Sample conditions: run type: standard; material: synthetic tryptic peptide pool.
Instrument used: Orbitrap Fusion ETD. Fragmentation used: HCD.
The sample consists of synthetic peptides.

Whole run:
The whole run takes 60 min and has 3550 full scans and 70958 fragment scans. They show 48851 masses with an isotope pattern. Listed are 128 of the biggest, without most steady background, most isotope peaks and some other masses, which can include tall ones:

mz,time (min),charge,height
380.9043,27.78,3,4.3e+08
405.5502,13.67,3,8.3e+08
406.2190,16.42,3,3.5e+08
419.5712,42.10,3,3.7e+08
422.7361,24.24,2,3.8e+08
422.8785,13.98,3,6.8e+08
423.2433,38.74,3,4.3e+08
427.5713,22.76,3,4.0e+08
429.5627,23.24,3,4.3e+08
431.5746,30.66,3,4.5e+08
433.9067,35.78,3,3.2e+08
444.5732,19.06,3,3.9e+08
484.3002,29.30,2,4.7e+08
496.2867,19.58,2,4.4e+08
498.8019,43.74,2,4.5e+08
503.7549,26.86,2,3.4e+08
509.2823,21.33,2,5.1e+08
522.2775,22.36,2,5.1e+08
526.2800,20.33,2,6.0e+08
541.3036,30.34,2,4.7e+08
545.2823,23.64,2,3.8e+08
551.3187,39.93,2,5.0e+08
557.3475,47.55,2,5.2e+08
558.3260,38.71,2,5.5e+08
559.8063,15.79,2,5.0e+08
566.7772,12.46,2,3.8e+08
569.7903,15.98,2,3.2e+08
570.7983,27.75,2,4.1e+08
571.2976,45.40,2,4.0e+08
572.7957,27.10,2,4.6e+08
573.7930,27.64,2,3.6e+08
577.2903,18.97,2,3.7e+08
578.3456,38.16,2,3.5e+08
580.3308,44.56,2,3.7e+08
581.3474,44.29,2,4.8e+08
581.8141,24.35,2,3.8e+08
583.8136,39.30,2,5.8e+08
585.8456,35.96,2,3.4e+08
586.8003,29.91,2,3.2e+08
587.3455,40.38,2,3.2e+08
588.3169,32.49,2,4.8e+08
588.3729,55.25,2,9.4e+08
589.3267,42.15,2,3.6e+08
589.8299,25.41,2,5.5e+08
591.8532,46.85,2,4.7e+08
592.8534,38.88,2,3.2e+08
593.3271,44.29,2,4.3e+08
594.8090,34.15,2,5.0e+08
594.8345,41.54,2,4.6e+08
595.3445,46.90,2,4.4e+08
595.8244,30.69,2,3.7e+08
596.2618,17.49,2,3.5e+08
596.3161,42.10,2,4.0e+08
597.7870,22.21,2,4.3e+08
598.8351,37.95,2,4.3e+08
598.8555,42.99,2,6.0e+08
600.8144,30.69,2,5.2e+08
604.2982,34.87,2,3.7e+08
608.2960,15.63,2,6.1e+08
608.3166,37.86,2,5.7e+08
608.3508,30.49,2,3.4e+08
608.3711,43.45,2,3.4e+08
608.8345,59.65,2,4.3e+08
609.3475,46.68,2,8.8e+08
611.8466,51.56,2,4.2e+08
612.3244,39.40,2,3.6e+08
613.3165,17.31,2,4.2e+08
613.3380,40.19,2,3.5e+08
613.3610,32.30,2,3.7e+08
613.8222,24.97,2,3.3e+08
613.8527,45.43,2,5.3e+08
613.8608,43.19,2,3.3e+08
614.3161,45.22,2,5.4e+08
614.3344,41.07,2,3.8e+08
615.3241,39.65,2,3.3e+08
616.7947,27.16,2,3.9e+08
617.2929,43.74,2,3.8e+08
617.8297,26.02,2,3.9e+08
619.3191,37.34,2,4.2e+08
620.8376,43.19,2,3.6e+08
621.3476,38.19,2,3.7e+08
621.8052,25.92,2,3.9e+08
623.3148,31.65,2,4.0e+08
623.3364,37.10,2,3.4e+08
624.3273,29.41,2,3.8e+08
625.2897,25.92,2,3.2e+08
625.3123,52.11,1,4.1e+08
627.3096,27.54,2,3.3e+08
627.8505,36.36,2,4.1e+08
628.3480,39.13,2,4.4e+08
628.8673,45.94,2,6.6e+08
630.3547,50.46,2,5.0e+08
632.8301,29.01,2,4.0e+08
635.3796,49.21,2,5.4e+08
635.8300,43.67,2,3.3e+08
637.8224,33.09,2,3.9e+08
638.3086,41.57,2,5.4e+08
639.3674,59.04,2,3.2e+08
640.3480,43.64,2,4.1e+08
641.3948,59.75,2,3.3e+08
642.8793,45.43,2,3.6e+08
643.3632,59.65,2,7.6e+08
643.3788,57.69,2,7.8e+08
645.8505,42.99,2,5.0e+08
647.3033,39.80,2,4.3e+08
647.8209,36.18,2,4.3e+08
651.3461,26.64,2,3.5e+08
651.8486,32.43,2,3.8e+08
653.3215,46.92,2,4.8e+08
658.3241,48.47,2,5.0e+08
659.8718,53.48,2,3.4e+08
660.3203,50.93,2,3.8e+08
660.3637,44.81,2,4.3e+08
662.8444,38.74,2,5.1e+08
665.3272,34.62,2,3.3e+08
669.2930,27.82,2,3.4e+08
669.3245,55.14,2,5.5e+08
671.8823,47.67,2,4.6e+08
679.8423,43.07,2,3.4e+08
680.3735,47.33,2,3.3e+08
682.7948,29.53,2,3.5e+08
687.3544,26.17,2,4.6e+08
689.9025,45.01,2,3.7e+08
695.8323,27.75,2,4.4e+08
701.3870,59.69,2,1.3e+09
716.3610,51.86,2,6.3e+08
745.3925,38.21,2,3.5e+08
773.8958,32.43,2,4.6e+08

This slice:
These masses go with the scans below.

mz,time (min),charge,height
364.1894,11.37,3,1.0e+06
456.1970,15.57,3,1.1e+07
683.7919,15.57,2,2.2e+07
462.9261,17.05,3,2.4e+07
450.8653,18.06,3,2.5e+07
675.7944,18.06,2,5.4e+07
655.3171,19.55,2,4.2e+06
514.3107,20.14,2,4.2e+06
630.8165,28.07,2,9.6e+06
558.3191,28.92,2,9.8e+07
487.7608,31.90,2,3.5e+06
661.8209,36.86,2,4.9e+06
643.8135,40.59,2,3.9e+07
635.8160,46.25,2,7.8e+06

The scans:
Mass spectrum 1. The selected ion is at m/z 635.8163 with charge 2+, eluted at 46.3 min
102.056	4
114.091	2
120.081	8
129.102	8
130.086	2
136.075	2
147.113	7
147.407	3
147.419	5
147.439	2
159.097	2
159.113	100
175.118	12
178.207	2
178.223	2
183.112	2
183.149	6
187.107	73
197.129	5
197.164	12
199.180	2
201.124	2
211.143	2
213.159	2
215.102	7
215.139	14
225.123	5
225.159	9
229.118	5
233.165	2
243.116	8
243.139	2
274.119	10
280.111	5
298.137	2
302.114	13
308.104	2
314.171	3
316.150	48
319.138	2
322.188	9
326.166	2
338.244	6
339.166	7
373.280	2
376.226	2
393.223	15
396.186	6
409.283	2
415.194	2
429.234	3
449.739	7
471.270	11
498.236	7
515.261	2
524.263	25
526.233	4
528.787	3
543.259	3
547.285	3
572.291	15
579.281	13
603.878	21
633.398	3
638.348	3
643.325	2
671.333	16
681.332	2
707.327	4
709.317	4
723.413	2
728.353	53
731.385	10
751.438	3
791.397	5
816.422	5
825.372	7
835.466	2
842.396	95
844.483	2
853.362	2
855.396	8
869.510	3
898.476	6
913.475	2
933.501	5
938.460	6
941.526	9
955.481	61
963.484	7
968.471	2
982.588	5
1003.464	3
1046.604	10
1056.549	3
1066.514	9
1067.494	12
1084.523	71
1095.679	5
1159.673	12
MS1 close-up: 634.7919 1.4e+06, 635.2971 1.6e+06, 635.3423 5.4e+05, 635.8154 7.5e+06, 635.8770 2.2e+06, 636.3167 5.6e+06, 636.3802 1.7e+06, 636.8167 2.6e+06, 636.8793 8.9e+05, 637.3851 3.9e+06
Best match: SVELNGFMAFR
Estimated confidence: firm
Matched peaks: 102.056 = imm(E) | 120.081 = imm(F) | 159.113 = a2 | 175.118 = y1 | 187.107 = b2 | 201.124 = int(VE-CO) | 229.118 = int(VE) | 298.137 = b3-H2O | 316.150 = b3 | 319.138 = int(NGF) | 322.188 = y2 | 393.223 = y3 | 429.234 = b4 | 524.263 = y4 | 671.333 = y5 | 728.353 = y6 | 825.372 = y7-NH3 | 842.396 = y7 | 938.460 = y8-NH3 | 955.481 = y8 | 1066.514 = y9-H2O | 1067.494 = y9-NH3 | 1084.523 = y9

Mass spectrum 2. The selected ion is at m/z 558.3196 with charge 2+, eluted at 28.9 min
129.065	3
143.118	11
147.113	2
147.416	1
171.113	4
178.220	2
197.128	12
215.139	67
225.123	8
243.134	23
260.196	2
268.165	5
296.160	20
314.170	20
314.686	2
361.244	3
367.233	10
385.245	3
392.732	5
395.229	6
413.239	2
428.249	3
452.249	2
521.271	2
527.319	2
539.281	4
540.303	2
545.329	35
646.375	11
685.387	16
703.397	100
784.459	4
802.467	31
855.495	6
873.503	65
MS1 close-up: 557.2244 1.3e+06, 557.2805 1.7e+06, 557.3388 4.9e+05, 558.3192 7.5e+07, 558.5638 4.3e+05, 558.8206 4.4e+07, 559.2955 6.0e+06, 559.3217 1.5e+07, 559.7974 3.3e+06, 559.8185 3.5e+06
Best match: EIAVGTPSTLK
Estimated confidence: firm
Matched peaks: 143.118 = int(AV-CO) | 147.113 = y1 | 171.113 = int(AV) | 215.139 = a2 | 225.123 = b2-H2O | 243.134 = b2 | 260.196 = y2 | 296.160 = b3-H2O | 314.170 = b3 | 314.686 = y6-H2O 2+ | 361.244 = y3 | 385.245 = a4 | 392.732 = y8-H2O 2+ | 395.229 = b4-H2O | 413.239 = b4 | 428.249 = y9-H2O 2+ | 452.249 = b5-H2O | 527.319 = y5-H2O | 545.329 = y5 | 646.375 = y6 | 685.387 = y7-H2O | 703.397 = y7 | 784.459 = y8-H2O | 802.467 = y8 | 855.495 = y9-H2O | 873.503 = y9

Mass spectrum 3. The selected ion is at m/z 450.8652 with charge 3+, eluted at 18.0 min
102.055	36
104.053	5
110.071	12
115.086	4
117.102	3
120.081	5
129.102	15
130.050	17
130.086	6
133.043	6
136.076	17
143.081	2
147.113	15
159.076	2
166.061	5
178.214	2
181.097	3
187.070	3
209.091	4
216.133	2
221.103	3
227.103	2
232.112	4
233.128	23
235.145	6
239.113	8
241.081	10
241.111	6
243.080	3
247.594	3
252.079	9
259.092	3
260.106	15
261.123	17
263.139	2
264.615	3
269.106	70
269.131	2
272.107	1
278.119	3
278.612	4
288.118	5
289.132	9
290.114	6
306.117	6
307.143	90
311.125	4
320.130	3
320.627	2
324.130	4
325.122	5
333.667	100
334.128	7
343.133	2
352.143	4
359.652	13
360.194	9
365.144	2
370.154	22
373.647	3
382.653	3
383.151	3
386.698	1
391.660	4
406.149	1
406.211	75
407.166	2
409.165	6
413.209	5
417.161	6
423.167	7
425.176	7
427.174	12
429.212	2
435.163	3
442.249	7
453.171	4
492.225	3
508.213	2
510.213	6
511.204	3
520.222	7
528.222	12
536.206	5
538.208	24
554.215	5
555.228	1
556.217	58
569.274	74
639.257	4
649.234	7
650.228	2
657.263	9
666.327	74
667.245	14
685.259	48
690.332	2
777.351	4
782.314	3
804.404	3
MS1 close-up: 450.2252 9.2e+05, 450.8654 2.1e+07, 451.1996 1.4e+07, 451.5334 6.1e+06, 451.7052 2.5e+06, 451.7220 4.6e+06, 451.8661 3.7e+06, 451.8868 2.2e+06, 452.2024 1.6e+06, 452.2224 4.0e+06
Best match: MHTGEEPYVC(cam)K
Estimated confidence: firm
Matched peaks: 102.055 = imm(E) | 104.053 = imm(M) | 110.071 = imm(H) | 129.102 = y1-H2O | 130.086 = y1-NH3 | 133.043 = imm(C(cam)) | 136.076 = imm(Y) | 147.113 = y1 | 159.076 = int(TG) | 187.070 = int(GE) | 209.091 = int(EP-H2O) | 221.103 = int(HT-H2O) | 227.103 = int(EP) | 232.112 = int(VC(cam)-CO) | 233.128 = int(PY-CO) | 235.145 = int(YV-CO) | 239.113 = int(HT) | 241.081 = int(EE-H2O) | 241.111 = a2 | 259.092 = int(EE) | 260.106 = int(VC(cam)) | 261.123 = int(PY) | 263.139 = int(YV) | 269.106 = b2 | 278.612 = b5 2+ | 288.118 = int(TGE) | 289.132 = y2-H2O | 290.114 = y2-NH3 | 307.143 = y2 | 333.667 = y5 2+ | 334.128 = b6-H2O 2+ | 343.133 = b6 2+ | 352.143 = b3-H2O | 360.194 = int(PYV) | 370.154 = b3 | 382.653 = b7-H2O 2+ | 391.660 = b7 2+ | 406.211 = y3 | 409.165 = b4-H2O | 417.161 = int(TGEE) | 423.167 = int(YVC(cam)) | 425.176 = int(HTGE) | 427.174 = b4 | 520.222 = int(PYVC(cam)) | 528.222 = a5 | 538.208 = b5-H2O | 556.217 = b5 | 569.274 = y4 | 657.263 = a6 | 666.327 = y5 | 667.245 = b6-H2O | 685.259 = b6 | 777.351 = y6-H2O | 782.314 = b7

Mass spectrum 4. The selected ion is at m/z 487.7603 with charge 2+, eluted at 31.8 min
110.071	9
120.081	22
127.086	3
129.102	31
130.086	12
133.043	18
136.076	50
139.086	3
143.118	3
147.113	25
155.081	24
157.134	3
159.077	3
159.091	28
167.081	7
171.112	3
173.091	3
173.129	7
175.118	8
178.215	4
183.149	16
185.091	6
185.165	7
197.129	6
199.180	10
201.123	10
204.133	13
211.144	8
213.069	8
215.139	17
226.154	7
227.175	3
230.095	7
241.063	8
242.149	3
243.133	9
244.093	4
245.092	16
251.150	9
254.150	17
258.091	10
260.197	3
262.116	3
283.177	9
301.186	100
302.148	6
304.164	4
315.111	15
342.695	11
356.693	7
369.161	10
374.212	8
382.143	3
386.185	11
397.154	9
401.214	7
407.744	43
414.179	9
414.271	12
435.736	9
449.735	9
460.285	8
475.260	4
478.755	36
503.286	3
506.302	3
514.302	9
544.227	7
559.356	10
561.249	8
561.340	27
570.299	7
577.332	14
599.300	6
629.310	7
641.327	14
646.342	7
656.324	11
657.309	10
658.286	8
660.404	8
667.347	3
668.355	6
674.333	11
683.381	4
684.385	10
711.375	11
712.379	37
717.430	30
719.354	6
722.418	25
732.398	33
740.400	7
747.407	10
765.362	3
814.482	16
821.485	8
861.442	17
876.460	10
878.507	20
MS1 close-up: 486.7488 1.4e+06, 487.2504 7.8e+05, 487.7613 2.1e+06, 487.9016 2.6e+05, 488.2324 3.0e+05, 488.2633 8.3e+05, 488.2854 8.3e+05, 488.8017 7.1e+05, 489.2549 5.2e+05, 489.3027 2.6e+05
Best match: C(cam)PGVFLPGK
Estimated confidence: firm
Matched peaks: 120.081 = imm(F) | 129.102 = y1-H2O | 130.086 = y1-NH3 | 133.043 = a1 | 147.113 = y1 | 204.133 = y2 | 230.095 = a2 | 254.150 = int(PGV) | 258.091 = b2 | 283.177 = y3-H2O | 301.186 = y3 | 304.164 = int(GVF) | 315.111 = b3 | 386.185 = a4 | 401.214 = int(PGVF) | 407.744 = y8 2+ | 414.179 = b4 | 414.271 = y4 | 478.755 = p-H2O 2+ | 514.302 = int(PGVFL) | 561.249 = b5 | 561.340 = y5 | 646.342 = a6 | 656.324 = b6-H2O | 660.404 = y6 | 674.333 = b6 | 717.430 = y7 | 814.482 = y8

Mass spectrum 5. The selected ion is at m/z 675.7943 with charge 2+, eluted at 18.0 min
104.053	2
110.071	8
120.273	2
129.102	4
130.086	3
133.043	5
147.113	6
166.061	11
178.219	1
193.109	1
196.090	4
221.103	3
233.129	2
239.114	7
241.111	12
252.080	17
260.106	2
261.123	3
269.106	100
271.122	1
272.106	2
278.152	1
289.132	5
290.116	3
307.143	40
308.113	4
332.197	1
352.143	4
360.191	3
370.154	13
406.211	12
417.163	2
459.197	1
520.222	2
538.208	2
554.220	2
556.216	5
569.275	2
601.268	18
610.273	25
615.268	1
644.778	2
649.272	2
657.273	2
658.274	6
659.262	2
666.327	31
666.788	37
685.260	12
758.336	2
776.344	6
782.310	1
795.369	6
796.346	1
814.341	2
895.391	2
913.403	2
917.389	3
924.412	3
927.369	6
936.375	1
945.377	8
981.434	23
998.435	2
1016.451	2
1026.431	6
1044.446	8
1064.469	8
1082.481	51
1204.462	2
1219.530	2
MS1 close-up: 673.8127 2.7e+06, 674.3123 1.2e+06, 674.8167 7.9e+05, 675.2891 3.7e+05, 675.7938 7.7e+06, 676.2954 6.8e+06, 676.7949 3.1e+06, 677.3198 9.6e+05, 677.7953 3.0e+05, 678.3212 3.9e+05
The same neutral mass as scan 3, at another charge and at about the same time. The peaks in common include that scan's b5, b6, b7, y1, y2, y3, y4 and y5.
Best match: MHTGEEPYVC(cam)K
Estimated confidence: firm
Matched peaks: 104.053 = imm(M) | 110.071 = imm(H) | 129.102 = y1-H2O | 130.086 = y1-NH3 | 133.043 = imm(C(cam)) | 147.113 = y1 | 221.103 = int(HT-H2O) | 233.129 = int(PY-CO) | 239.114 = int(HT) | 241.111 = a2 | 260.106 = int(VC(cam)) | 261.123 = int(PY) | 269.106 = b2 | 289.132 = y2-H2O | 290.116 = y2-NH3 | 307.143 = y2 | 352.143 = b3-H2O | 360.191 = int(PYV) | 370.154 = b3 | 406.211 = y3 | 417.163 = int(TGEE) | 520.222 = int(PYVC(cam)) | 538.208 = b5-H2O | 556.216 = b5 | 569.275 = y4 | 601.268 = y10-H2O 2+ | 610.273 = y10 2+ | 657.273 = a6 | 666.327 = y5 | 666.788 = p-H2O 2+ | 685.260 = b6 | 782.310 = b7 | 795.369 = y6 | 917.389 = a8 | 924.412 = y7 | 927.369 = b8-H2O | 945.377 = b8 | 981.434 = y8 | 1016.451 = a9 | 1026.431 = b9-H2O | 1044.446 = b9 | 1064.469 = y9-H2O | 1082.481 = y9 | 1219.530 = y10

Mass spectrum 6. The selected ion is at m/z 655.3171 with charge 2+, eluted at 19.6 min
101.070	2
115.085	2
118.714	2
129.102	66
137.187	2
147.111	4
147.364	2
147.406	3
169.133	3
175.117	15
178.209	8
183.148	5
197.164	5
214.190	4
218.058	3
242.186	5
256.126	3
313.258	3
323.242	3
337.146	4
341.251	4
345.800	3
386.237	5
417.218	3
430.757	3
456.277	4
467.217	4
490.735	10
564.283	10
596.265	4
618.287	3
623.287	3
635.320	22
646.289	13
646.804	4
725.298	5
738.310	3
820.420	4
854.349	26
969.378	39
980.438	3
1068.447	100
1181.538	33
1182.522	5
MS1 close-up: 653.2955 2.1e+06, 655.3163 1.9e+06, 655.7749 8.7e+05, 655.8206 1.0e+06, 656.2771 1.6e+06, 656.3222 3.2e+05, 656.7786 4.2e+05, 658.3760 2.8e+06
Best match: KIVDEEEYER
Estimated confidence: firm
Matched peaks: 175.117 = y1 | 214.190 = a2 | 242.186 = b2 | 313.258 = a3 | 323.242 = b3-H2O | 341.251 = b3 | 456.277 = b4 | 467.217 = y3 | 596.265 = y4 | 646.289 = p-H2O 2+ | 646.804 = p-NH3 2+ | 725.298 = y5 | 854.349 = y6 | 969.378 = y7 | 1068.447 = y8 | 1181.538 = y9 | 1182.522 = y9 iso1

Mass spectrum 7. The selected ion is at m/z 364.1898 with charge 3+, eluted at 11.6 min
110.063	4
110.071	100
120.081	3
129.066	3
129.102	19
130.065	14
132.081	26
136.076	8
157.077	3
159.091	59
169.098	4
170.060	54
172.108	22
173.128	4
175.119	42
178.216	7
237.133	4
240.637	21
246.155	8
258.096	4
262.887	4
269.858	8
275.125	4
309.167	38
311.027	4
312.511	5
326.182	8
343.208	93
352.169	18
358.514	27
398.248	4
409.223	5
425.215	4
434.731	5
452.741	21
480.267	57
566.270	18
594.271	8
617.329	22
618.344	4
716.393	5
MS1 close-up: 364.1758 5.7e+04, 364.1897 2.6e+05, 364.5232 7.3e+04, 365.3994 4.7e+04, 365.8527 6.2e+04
Best match: WSTVHHPAR
Estimated confidence: firm
Matched peaks: 110.071 = imm(H) | 159.091 = imm(W) | 169.098 = int(PA) | 172.108 = y3 2+ | 175.119 = y1 | 237.133 = int(VH) | 240.637 = y4 2+ | 246.155 = y2 | 275.125 = int(HH) | 309.167 = y5 2+ | 326.182 = y3-NH3 | 343.208 = y3 | 358.514 = p-NH3 3+ | 409.223 = y7 2+ | 425.215 = int(STVH) | 452.741 = y8 2+ | 480.267 = y4 | 617.329 = y5 | 716.393 = y6

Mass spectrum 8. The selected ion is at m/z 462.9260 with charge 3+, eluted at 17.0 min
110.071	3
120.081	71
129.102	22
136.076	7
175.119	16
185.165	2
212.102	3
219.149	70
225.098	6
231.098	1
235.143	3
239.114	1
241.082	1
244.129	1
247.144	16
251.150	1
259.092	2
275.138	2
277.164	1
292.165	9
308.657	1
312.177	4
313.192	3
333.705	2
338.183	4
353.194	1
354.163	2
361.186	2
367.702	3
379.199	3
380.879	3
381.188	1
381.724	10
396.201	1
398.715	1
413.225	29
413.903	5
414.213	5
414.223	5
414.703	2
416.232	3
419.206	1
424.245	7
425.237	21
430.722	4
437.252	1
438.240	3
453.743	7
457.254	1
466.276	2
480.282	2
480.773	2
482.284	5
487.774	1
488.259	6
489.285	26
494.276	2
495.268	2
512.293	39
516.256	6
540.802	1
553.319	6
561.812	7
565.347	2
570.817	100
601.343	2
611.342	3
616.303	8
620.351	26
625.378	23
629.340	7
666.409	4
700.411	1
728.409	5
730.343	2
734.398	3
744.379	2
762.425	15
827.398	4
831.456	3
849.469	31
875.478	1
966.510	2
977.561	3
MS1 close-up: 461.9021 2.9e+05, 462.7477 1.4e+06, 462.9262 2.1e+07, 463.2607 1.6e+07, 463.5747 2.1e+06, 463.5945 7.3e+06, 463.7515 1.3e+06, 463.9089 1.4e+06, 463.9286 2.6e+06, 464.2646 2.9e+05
Best match: FVYKSHLVTHR
Estimated confidence: firm
Matched peaks: 110.071 = imm(H) | 120.081 = imm(F) | 136.076 = imm(Y) | 175.119 = y1 | 219.149 = a2 | 225.098 = int(SH) | 239.114 = int(TH) | 247.144 = b2 | 251.150 = int(HL) | 292.165 = int(YK) | 312.177 = y2 | 313.192 = y5 2+ | 338.183 = int(SHL) | 353.194 = int(KSH) | 361.186 = int(YKS-H2O) | 379.199 = int(YKS) | 380.879 = y9 3+ | 381.724 = y6 2+ | 396.201 = y3-NH3 | 413.225 = y3 | 413.903 = y10 3+ | 414.223 = y3 iso1 | 416.232 = y7-H2O 2+ | 425.237 = y7 2+ | 437.252 = int(SHLV) | 438.240 = b7 2+ | 457.254 = p-NH3 3+ | 466.276 = int(KSHL) | 480.282 = y8-H2O 2+ | 480.773 = y8-NH3 2+ | 487.774 = b8 2+ | 489.285 = y8 2+ | 494.276 = y4-H2O | 495.268 = y4-NH3 | 512.293 = y4 | 516.256 = int(YKSH) | 561.812 = y9-H2O 2+ | 570.817 = y9 2+ | 611.342 = y10-H2O 2+ | 620.351 = y10 2+ | 625.378 = y5 | 744.379 = b6-H2O | 831.456 = y7-H2O | 849.469 = y7 | 875.478 = b7 | 977.561 = y8

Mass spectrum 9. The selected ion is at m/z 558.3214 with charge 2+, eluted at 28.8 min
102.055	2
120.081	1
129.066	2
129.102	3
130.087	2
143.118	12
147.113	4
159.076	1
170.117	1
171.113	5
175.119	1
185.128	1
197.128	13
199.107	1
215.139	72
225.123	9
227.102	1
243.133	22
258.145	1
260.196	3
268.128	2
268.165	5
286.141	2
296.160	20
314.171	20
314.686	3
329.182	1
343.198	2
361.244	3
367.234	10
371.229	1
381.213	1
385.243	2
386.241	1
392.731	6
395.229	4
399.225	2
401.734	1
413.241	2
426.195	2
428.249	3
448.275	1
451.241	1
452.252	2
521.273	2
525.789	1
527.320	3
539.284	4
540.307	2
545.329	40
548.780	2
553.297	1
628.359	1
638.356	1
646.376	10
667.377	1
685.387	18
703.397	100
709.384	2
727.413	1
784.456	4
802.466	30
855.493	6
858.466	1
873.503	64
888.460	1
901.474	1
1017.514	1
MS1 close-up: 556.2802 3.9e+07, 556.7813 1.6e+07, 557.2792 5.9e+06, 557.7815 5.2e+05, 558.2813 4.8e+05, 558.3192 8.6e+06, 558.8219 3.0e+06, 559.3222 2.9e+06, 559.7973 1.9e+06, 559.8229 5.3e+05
Same precursor as scan 2 and at about the same time. Shared peaks include scan 2's y1, y2, y3, y5, y6, y7, y8 and y9.
Best match: EIAVGTPSTLK
Estimated confidence: firm
Matched peaks: 102.055 = a1 | 129.102 = y1-H2O | 130.087 = y1-NH3 | 143.118 = int(AV-CO) | 147.113 = y1 | 159.076 = int(GT) | 171.113 = int(AV) | 185.128 = int(IA) | 199.107 = int(TP) | 215.139 = a2 | 225.123 = b2-H2O | 243.133 = b2 | 258.145 = int(VGT) | 260.196 = y2 | 268.128 = int(TPS-H2O) | 286.141 = int(TPS) | 296.160 = b3-H2O | 314.171 = b3 | 314.686 = y6-H2O 2+ | 329.182 = int(AVGT) | 343.198 = y7-H2O 2+ | 361.244 = y3 | 385.243 = a4 | 392.731 = y8-H2O 2+ | 395.229 = b4-H2O | 399.225 = int(PSTL) | 401.734 = y8 2+ | 413.241 = b4 | 428.249 = y9-H2O 2+ | 448.275 = y4 | 452.252 = b5-H2O | 527.320 = y5-H2O | 545.329 = y5 | 553.297 = b6-H2O | 646.376 = y6 | 685.387 = y7-H2O | 703.397 = y7 | 784.456 = y8-H2O | 802.466 = y8 | 855.493 = y9-H2O | 873.503 = y9

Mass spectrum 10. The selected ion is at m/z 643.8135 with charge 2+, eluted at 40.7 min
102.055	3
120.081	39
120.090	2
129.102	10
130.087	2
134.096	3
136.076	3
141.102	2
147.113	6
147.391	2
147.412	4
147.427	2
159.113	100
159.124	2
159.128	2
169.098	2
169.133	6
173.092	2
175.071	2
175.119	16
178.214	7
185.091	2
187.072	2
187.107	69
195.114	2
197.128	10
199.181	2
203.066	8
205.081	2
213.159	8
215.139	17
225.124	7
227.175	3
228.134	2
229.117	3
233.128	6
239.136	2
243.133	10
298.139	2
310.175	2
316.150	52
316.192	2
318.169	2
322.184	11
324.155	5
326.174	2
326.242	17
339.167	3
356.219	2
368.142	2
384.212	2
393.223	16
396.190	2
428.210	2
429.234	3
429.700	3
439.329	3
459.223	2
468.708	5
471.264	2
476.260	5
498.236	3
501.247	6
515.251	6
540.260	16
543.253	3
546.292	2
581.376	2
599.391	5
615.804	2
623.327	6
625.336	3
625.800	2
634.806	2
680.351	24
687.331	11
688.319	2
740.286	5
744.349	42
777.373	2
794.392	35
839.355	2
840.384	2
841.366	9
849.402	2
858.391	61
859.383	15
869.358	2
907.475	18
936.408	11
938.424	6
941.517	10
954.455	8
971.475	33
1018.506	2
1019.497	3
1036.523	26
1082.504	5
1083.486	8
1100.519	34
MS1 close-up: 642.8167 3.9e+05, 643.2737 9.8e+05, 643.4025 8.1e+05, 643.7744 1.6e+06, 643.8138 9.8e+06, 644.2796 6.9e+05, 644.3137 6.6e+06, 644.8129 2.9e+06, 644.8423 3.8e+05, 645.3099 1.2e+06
Against scan 1, the neutral mass is about 15.99 Da heavier. The peaks in common include scan 1's b2, b3, b4, y1, y2 and y3. Shifted by that mass: that scan's y4 to 540.260, y5 to 687.331, y6 to 744.349, y7 to 858.391, y8 to 971.475.
Best match: SVELNGFM(ox)AFR
Estimated confidence: firm
Matched peaks: 102.055 = imm(E) | 120.081 = imm(F) | 159.113 = a2 | 169.098 = b2-H2O | 175.119 = y1 | 187.107 = b2 | 215.139 = int(EL-CO) | 225.124 = int(EL-H2O) | 228.134 = int(LN) | 229.117 = int(VE) | 243.133 = int(EL) | 298.139 = b3-H2O | 316.150 = b3 | 322.184 = y2 | 393.223 = y3 | 429.234 = b4 | 429.700 = y7 2+ | 476.260 = y4-CH4SO | 540.260 = y4 | 623.327 = y5-CH4SO | 634.806 = p-H2O 2+ | 680.351 = y6-CH4SO | 687.331 = y5 | 744.349 = y6 | 794.392 = y7-CH4SO | 841.366 = y7-NH3 | 858.391 = y7 | 859.383 = y7 iso1 | 907.475 = y8-CH4SO | 954.455 = y8-NH3 | 971.475 = y8 | 1036.523 = y9-CH4SO | 1082.504 = y9-H2O | 1083.486 = y9-NH3 | 1100.519 = y9

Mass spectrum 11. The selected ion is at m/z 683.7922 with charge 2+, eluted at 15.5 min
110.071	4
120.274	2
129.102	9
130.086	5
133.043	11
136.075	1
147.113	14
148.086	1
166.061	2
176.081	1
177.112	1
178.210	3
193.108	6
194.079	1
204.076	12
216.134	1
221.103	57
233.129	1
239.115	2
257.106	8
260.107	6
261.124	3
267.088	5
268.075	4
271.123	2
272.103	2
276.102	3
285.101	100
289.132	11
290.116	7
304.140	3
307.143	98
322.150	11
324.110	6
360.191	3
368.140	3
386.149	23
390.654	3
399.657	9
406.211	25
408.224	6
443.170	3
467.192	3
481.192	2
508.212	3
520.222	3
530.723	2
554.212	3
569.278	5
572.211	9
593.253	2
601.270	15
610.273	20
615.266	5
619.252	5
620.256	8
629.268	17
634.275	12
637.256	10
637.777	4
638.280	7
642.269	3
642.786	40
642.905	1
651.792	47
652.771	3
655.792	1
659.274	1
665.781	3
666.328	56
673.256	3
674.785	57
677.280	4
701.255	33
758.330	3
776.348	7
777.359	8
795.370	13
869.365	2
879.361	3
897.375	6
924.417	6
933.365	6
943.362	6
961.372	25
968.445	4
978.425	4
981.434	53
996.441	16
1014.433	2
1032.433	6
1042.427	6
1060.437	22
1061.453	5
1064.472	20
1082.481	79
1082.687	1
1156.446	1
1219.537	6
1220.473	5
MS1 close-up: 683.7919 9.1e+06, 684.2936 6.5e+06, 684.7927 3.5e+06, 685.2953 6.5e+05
Against scan 5, the neutral mass is about 16.00 Da heavier. The peaks in common include that scan's y4, y5, y6, y7, y8, y9, y10 and y10 2+. Shifted by that mass: scan 5's b2 to 285.101, b3 to 386.149, b5 to 572.211, b6 to 701.255, b8 to 961.372.
Best match: M(ox)HTGEEPYVC(cam)K
Estimated confidence: firm
Matched peaks: 110.071 = imm(H) | 129.102 = y1-H2O | 130.086 = y1-NH3 | 133.043 = imm(C(cam)) | 136.075 = imm(Y) | 147.113 = y1 | 221.103 = b2-CH4SO | 233.129 = int(PY-CO) | 239.115 = int(HT) | 257.106 = a2 | 260.107 = int(VC(cam)) | 261.124 = int(PY) | 267.088 = b2-H2O | 285.101 = b2 | 289.132 = y2-H2O | 290.116 = y2-NH3 | 307.143 = y2 | 322.150 = b3-CH4SO | 360.191 = int(PYV) | 368.140 = b3-H2O | 386.149 = b3 | 390.654 = b7-H2O 2+ | 399.657 = b7 2+ | 406.211 = y3 | 443.170 = b4 | 481.192 = b8 2+ | 508.212 = b5-CH4SO | 520.222 = int(PYVC(cam)) | 530.723 = b9 2+ | 569.278 = y4 | 572.211 = b5 | 601.270 = y10-H2O 2+ | 610.273 = y10 2+ | 637.256 = b6-CH4SO | 651.792 = p-CH4SO 2+ | 666.328 = y5 | 673.256 = a6 | 674.785 = p-H2O 2+ | 701.255 = b6 | 777.359 = y6-H2O | 795.370 = y6 | 897.375 = b8-CH4SO | 924.417 = y7 | 933.365 = a8 | 943.362 = b8-H2O | 961.372 = b8 | 981.434 = y8 | 996.441 = b9-CH4SO | 1032.433 = a9 | 1042.427 = b9-H2O | 1060.437 = b9 | 1061.453 = b9 iso1 | 1064.472 = y9-H2O | 1082.481 = y9 | 1219.537 = y10 | 1220.473 = b10

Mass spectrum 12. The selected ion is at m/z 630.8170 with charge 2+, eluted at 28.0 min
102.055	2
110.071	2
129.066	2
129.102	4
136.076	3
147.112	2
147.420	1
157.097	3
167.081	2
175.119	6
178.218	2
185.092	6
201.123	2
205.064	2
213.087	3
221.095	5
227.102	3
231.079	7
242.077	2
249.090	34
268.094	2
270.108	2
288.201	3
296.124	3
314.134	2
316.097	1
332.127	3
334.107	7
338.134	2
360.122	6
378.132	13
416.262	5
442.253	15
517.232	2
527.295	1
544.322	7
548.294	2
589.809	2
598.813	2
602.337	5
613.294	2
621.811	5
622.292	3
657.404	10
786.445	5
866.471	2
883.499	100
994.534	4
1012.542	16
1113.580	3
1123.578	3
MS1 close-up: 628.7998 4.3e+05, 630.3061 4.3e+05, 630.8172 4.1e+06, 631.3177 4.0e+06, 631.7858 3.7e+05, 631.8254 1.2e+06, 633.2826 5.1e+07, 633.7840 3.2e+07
Best match: M(ox)TEPELQQLR
Estimated confidence: firm
Matched peaks: 102.055 = imm(E) | 175.119 = y1 | 185.092 = b2-CH4SO | 221.095 = a2 | 227.102 = int(EP) | 231.079 = b2-H2O | 249.090 = b2 | 288.201 = y2 | 314.134 = b3-CH4SO | 360.122 = b3-H2O | 378.132 = b3 | 416.262 = y3 | 442.253 = y7 2+ | 527.295 = y4-NH3 | 544.322 = y4 | 548.294 = y9-H2O 2+ | 598.813 = p-CH4SO 2+ | 621.811 = p-H2O 2+ | 657.404 = y5 | 786.445 = y6 | 866.471 = y7-NH3 | 883.499 = y7 | 994.534 = y8-H2O | 1012.542 = y8 | 1113.580 = y9

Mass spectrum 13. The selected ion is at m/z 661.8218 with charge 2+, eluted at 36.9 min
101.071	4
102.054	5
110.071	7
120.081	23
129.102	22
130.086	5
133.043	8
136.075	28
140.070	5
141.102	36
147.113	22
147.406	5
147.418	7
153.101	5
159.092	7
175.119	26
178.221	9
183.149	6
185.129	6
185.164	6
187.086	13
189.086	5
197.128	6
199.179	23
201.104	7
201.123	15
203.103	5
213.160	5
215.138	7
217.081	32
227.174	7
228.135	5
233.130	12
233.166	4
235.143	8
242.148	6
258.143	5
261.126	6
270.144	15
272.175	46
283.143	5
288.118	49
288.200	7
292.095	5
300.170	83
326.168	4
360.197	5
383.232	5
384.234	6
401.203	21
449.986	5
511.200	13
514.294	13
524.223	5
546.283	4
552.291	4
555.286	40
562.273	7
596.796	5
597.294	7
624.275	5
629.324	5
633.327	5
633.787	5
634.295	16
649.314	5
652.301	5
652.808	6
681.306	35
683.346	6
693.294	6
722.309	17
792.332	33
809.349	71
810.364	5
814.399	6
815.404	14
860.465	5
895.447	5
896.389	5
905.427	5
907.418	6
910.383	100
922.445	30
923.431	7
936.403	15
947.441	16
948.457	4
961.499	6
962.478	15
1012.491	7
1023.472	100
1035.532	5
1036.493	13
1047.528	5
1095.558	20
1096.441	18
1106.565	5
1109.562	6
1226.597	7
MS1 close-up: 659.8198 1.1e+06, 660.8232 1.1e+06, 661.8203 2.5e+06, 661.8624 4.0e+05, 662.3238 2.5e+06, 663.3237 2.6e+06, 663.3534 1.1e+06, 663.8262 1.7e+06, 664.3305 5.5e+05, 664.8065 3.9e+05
Best match: LWITSC(cam)VC(cam)QR
Estimated confidence: firm
Matched peaks: 101.071 = imm(Q) | 133.043 = imm(C(cam)) | 159.092 = imm(W) | 175.119 = y1 | 272.175 = a2 | 300.170 = b2 | 514.294 = b4 | 562.273 = y4 | 652.808 = p-H2O 2+ | 722.309 = y5 | 809.349 = y6 | 810.364 = y6 iso1 | 910.383 = y7 | 1023.472 = y8

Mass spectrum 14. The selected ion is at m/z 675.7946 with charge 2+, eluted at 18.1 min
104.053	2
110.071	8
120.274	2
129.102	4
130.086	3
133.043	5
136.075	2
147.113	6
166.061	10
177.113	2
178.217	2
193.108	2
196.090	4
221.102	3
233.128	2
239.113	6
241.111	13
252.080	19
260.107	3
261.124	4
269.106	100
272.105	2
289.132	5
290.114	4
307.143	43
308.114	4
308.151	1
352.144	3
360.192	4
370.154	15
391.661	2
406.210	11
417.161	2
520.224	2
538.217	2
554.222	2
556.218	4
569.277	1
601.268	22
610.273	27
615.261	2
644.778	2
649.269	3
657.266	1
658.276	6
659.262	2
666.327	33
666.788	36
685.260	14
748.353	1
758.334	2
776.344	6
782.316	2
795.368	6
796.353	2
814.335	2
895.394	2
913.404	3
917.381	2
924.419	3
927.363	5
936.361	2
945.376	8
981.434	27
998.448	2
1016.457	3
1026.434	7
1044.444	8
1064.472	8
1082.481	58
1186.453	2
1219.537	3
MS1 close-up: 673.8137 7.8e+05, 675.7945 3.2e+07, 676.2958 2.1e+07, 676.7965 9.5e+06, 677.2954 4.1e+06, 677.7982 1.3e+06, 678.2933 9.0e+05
Same precursor as scan 5 and at about the same time. The peaks in common include scan 5's y4, y5, y6, y7, y8, y9, y10 and y10 2+.
Best match: MHTGEEPYVC(cam)K
Estimated confidence: firm
Matched peaks: 104.053 = imm(M) | 110.071 = imm(H) | 129.102 = y1-H2O | 130.086 = y1-NH3 | 133.043 = imm(C(cam)) | 136.075 = imm(Y) | 147.113 = y1 | 221.102 = int(HT-H2O) | 233.128 = int(PY-CO) | 239.113 = int(HT) | 241.111 = a2 | 260.107 = int(VC(cam)) | 261.124 = int(PY) | 269.106 = b2 | 289.132 = y2-H2O | 290.114 = y2-NH3 | 307.143 = y2 | 308.151 = y2 iso1 | 352.144 = b3-H2O | 360.192 = int(PYV) | 370.154 = b3 | 391.661 = b7 2+ | 406.210 = y3 | 417.161 = int(TGEE) | 520.224 = int(PYVC(cam)) | 556.218 = b5 | 569.277 = y4 | 601.268 = y10-H2O 2+ | 610.273 = y10 2+ | 657.266 = a6 | 666.327 = y5 | 666.788 = p-H2O 2+ | 685.260 = b6 | 782.316 = b7 | 795.368 = y6 | 917.381 = a8 | 924.419 = y7 | 927.363 = b8-H2O | 945.376 = b8 | 981.434 = y8 | 1016.457 = a9 | 1026.434 = b9-H2O | 1044.444 = b9 | 1064.472 = y9-H2O | 1082.481 = y9 | 1219.537 = y10

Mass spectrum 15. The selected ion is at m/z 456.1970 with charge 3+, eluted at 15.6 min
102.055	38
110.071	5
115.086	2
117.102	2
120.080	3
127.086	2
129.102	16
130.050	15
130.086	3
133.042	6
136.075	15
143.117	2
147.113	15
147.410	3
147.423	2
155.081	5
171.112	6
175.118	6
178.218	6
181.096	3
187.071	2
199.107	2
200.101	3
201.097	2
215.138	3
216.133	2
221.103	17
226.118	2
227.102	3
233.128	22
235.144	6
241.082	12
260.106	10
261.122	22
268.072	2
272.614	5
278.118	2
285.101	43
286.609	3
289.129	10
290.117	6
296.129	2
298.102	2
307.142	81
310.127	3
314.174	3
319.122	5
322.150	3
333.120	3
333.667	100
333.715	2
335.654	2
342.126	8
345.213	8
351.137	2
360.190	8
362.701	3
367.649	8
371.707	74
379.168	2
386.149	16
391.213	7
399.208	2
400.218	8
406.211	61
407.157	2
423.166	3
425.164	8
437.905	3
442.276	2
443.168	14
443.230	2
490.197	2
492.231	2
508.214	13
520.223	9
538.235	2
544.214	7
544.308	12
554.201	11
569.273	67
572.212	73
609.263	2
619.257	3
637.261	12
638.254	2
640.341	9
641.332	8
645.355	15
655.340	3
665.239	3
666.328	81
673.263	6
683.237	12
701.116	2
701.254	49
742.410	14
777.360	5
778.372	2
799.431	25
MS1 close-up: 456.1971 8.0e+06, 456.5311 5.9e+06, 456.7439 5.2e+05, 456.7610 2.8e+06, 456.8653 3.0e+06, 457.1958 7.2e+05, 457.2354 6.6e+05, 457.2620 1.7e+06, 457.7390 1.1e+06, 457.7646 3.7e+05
The same neutral mass as scan 11, in a different charge state and at about the same time. The peaks in common include that scan's b4, b5, b6, y1, y2, y3, y4 and y5.
Best match: M(ox)HTGEEPYVC(cam)K
Estimated confidence: firm
Matched peaks: 102.055 = imm(E) | 110.071 = imm(H) | 129.102 = y1-H2O | 130.086 = y1-NH3 | 133.042 = imm(C(cam)) | 136.075 = imm(Y) | 147.113 = y1 | 187.071 = int(GE) | 199.107 = int(EP-CO) | 221.103 = b2-CH4SO | 227.102 = int(EP) | 233.128 = int(PY-CO) | 260.106 = int(VC(cam)) | 261.122 = int(PY) | 285.101 = b2 | 286.609 = b5 2+ | 289.129 = y2-H2O | 290.117 = y2-NH3 | 296.129 = int(HTG) | 307.142 = y2 | 322.150 = b3-CH4SO | 333.667 = y5 2+ | 342.126 = b6-H2O 2+ | 360.190 = int(PYV) | 379.168 = b4-CH4SO | 386.149 = b3 | 406.211 = y3 | 423.166 = int(YVC(cam)) | 443.168 = b4 | 508.214 = b5-CH4SO | 520.223 = int(PYVC(cam)) | 544.214 = a5 | 554.201 = b5-H2O | 569.273 = y4 | 572.212 = b5 | 637.261 = b6-CH4SO | 638.254 = b6-CH4SO iso1 | 666.328 = y5 | 673.263 = a6 | 683.237 = b6-H2O | 701.254 = b6 | 777.360 = y6-H2O | 778.372 = y6-H2O iso1

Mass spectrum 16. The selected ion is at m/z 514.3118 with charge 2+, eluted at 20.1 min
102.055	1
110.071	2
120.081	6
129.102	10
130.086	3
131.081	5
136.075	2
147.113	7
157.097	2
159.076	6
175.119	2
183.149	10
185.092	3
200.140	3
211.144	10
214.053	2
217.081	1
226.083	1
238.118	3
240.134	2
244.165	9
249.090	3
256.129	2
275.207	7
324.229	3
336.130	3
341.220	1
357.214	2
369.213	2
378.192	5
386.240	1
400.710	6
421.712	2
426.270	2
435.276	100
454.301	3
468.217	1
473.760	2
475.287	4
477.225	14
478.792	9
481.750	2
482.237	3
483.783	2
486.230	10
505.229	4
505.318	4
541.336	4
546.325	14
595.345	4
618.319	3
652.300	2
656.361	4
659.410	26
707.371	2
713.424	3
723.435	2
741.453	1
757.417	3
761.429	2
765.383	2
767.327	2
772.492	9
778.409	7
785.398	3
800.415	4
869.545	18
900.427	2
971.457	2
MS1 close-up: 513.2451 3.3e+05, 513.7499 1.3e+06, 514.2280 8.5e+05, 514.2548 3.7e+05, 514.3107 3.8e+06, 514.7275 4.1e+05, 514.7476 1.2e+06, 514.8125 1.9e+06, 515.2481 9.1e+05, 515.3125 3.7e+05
Best match: ASPLLAAEKK
Estimated confidence: firm
Matched peaks: 102.055 = imm(E) | 129.102 = y1-H2O | 130.086 = y1-NH3 | 131.081 = a2 | 147.113 = y1 | 157.097 = int(SP-CO) | 159.076 = b2 | 183.149 = int(PL-CO) | 185.092 = int(SP) | 211.144 = int(PL) | 238.118 = b3-H2O | 256.129 = b3 | 275.207 = y2 | 324.229 = int(PLL) | 341.220 = a4 | 369.213 = b4 | 386.240 = y3-H2O | 426.270 = y8-H2O 2+ | 435.276 = y8 2+ | 475.287 = y4 | 478.792 = y9 2+ | 546.325 = y5 | 595.345 = int(PLLAAE) | 659.410 = y6 | 772.492 = y7 | 869.545 = y8

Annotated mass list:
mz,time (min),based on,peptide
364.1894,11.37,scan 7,WSTVHHPAR
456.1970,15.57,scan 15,M(ox)HTGEEPYVC(cam)K
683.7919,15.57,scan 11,M(ox)HTGEEPYVC(cam)K
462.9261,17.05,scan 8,FVYKSHLVTHR
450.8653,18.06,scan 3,MHTGEEPYVC(cam)K
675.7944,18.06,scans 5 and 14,MHTGEEPYVC(cam)K
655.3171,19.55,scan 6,KIVDEEEYER
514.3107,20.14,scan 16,ASPLLAAEKK
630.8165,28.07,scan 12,M(ox)TEPELQQLR
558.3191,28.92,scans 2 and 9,EIAVGTPSTLK
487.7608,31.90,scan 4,C(cam)PGVFLPGK
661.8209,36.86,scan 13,LWITSC(cam)VC(cam)QR
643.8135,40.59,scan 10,SVELNGFM(ox)AFR
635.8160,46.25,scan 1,SVELNGFMAFR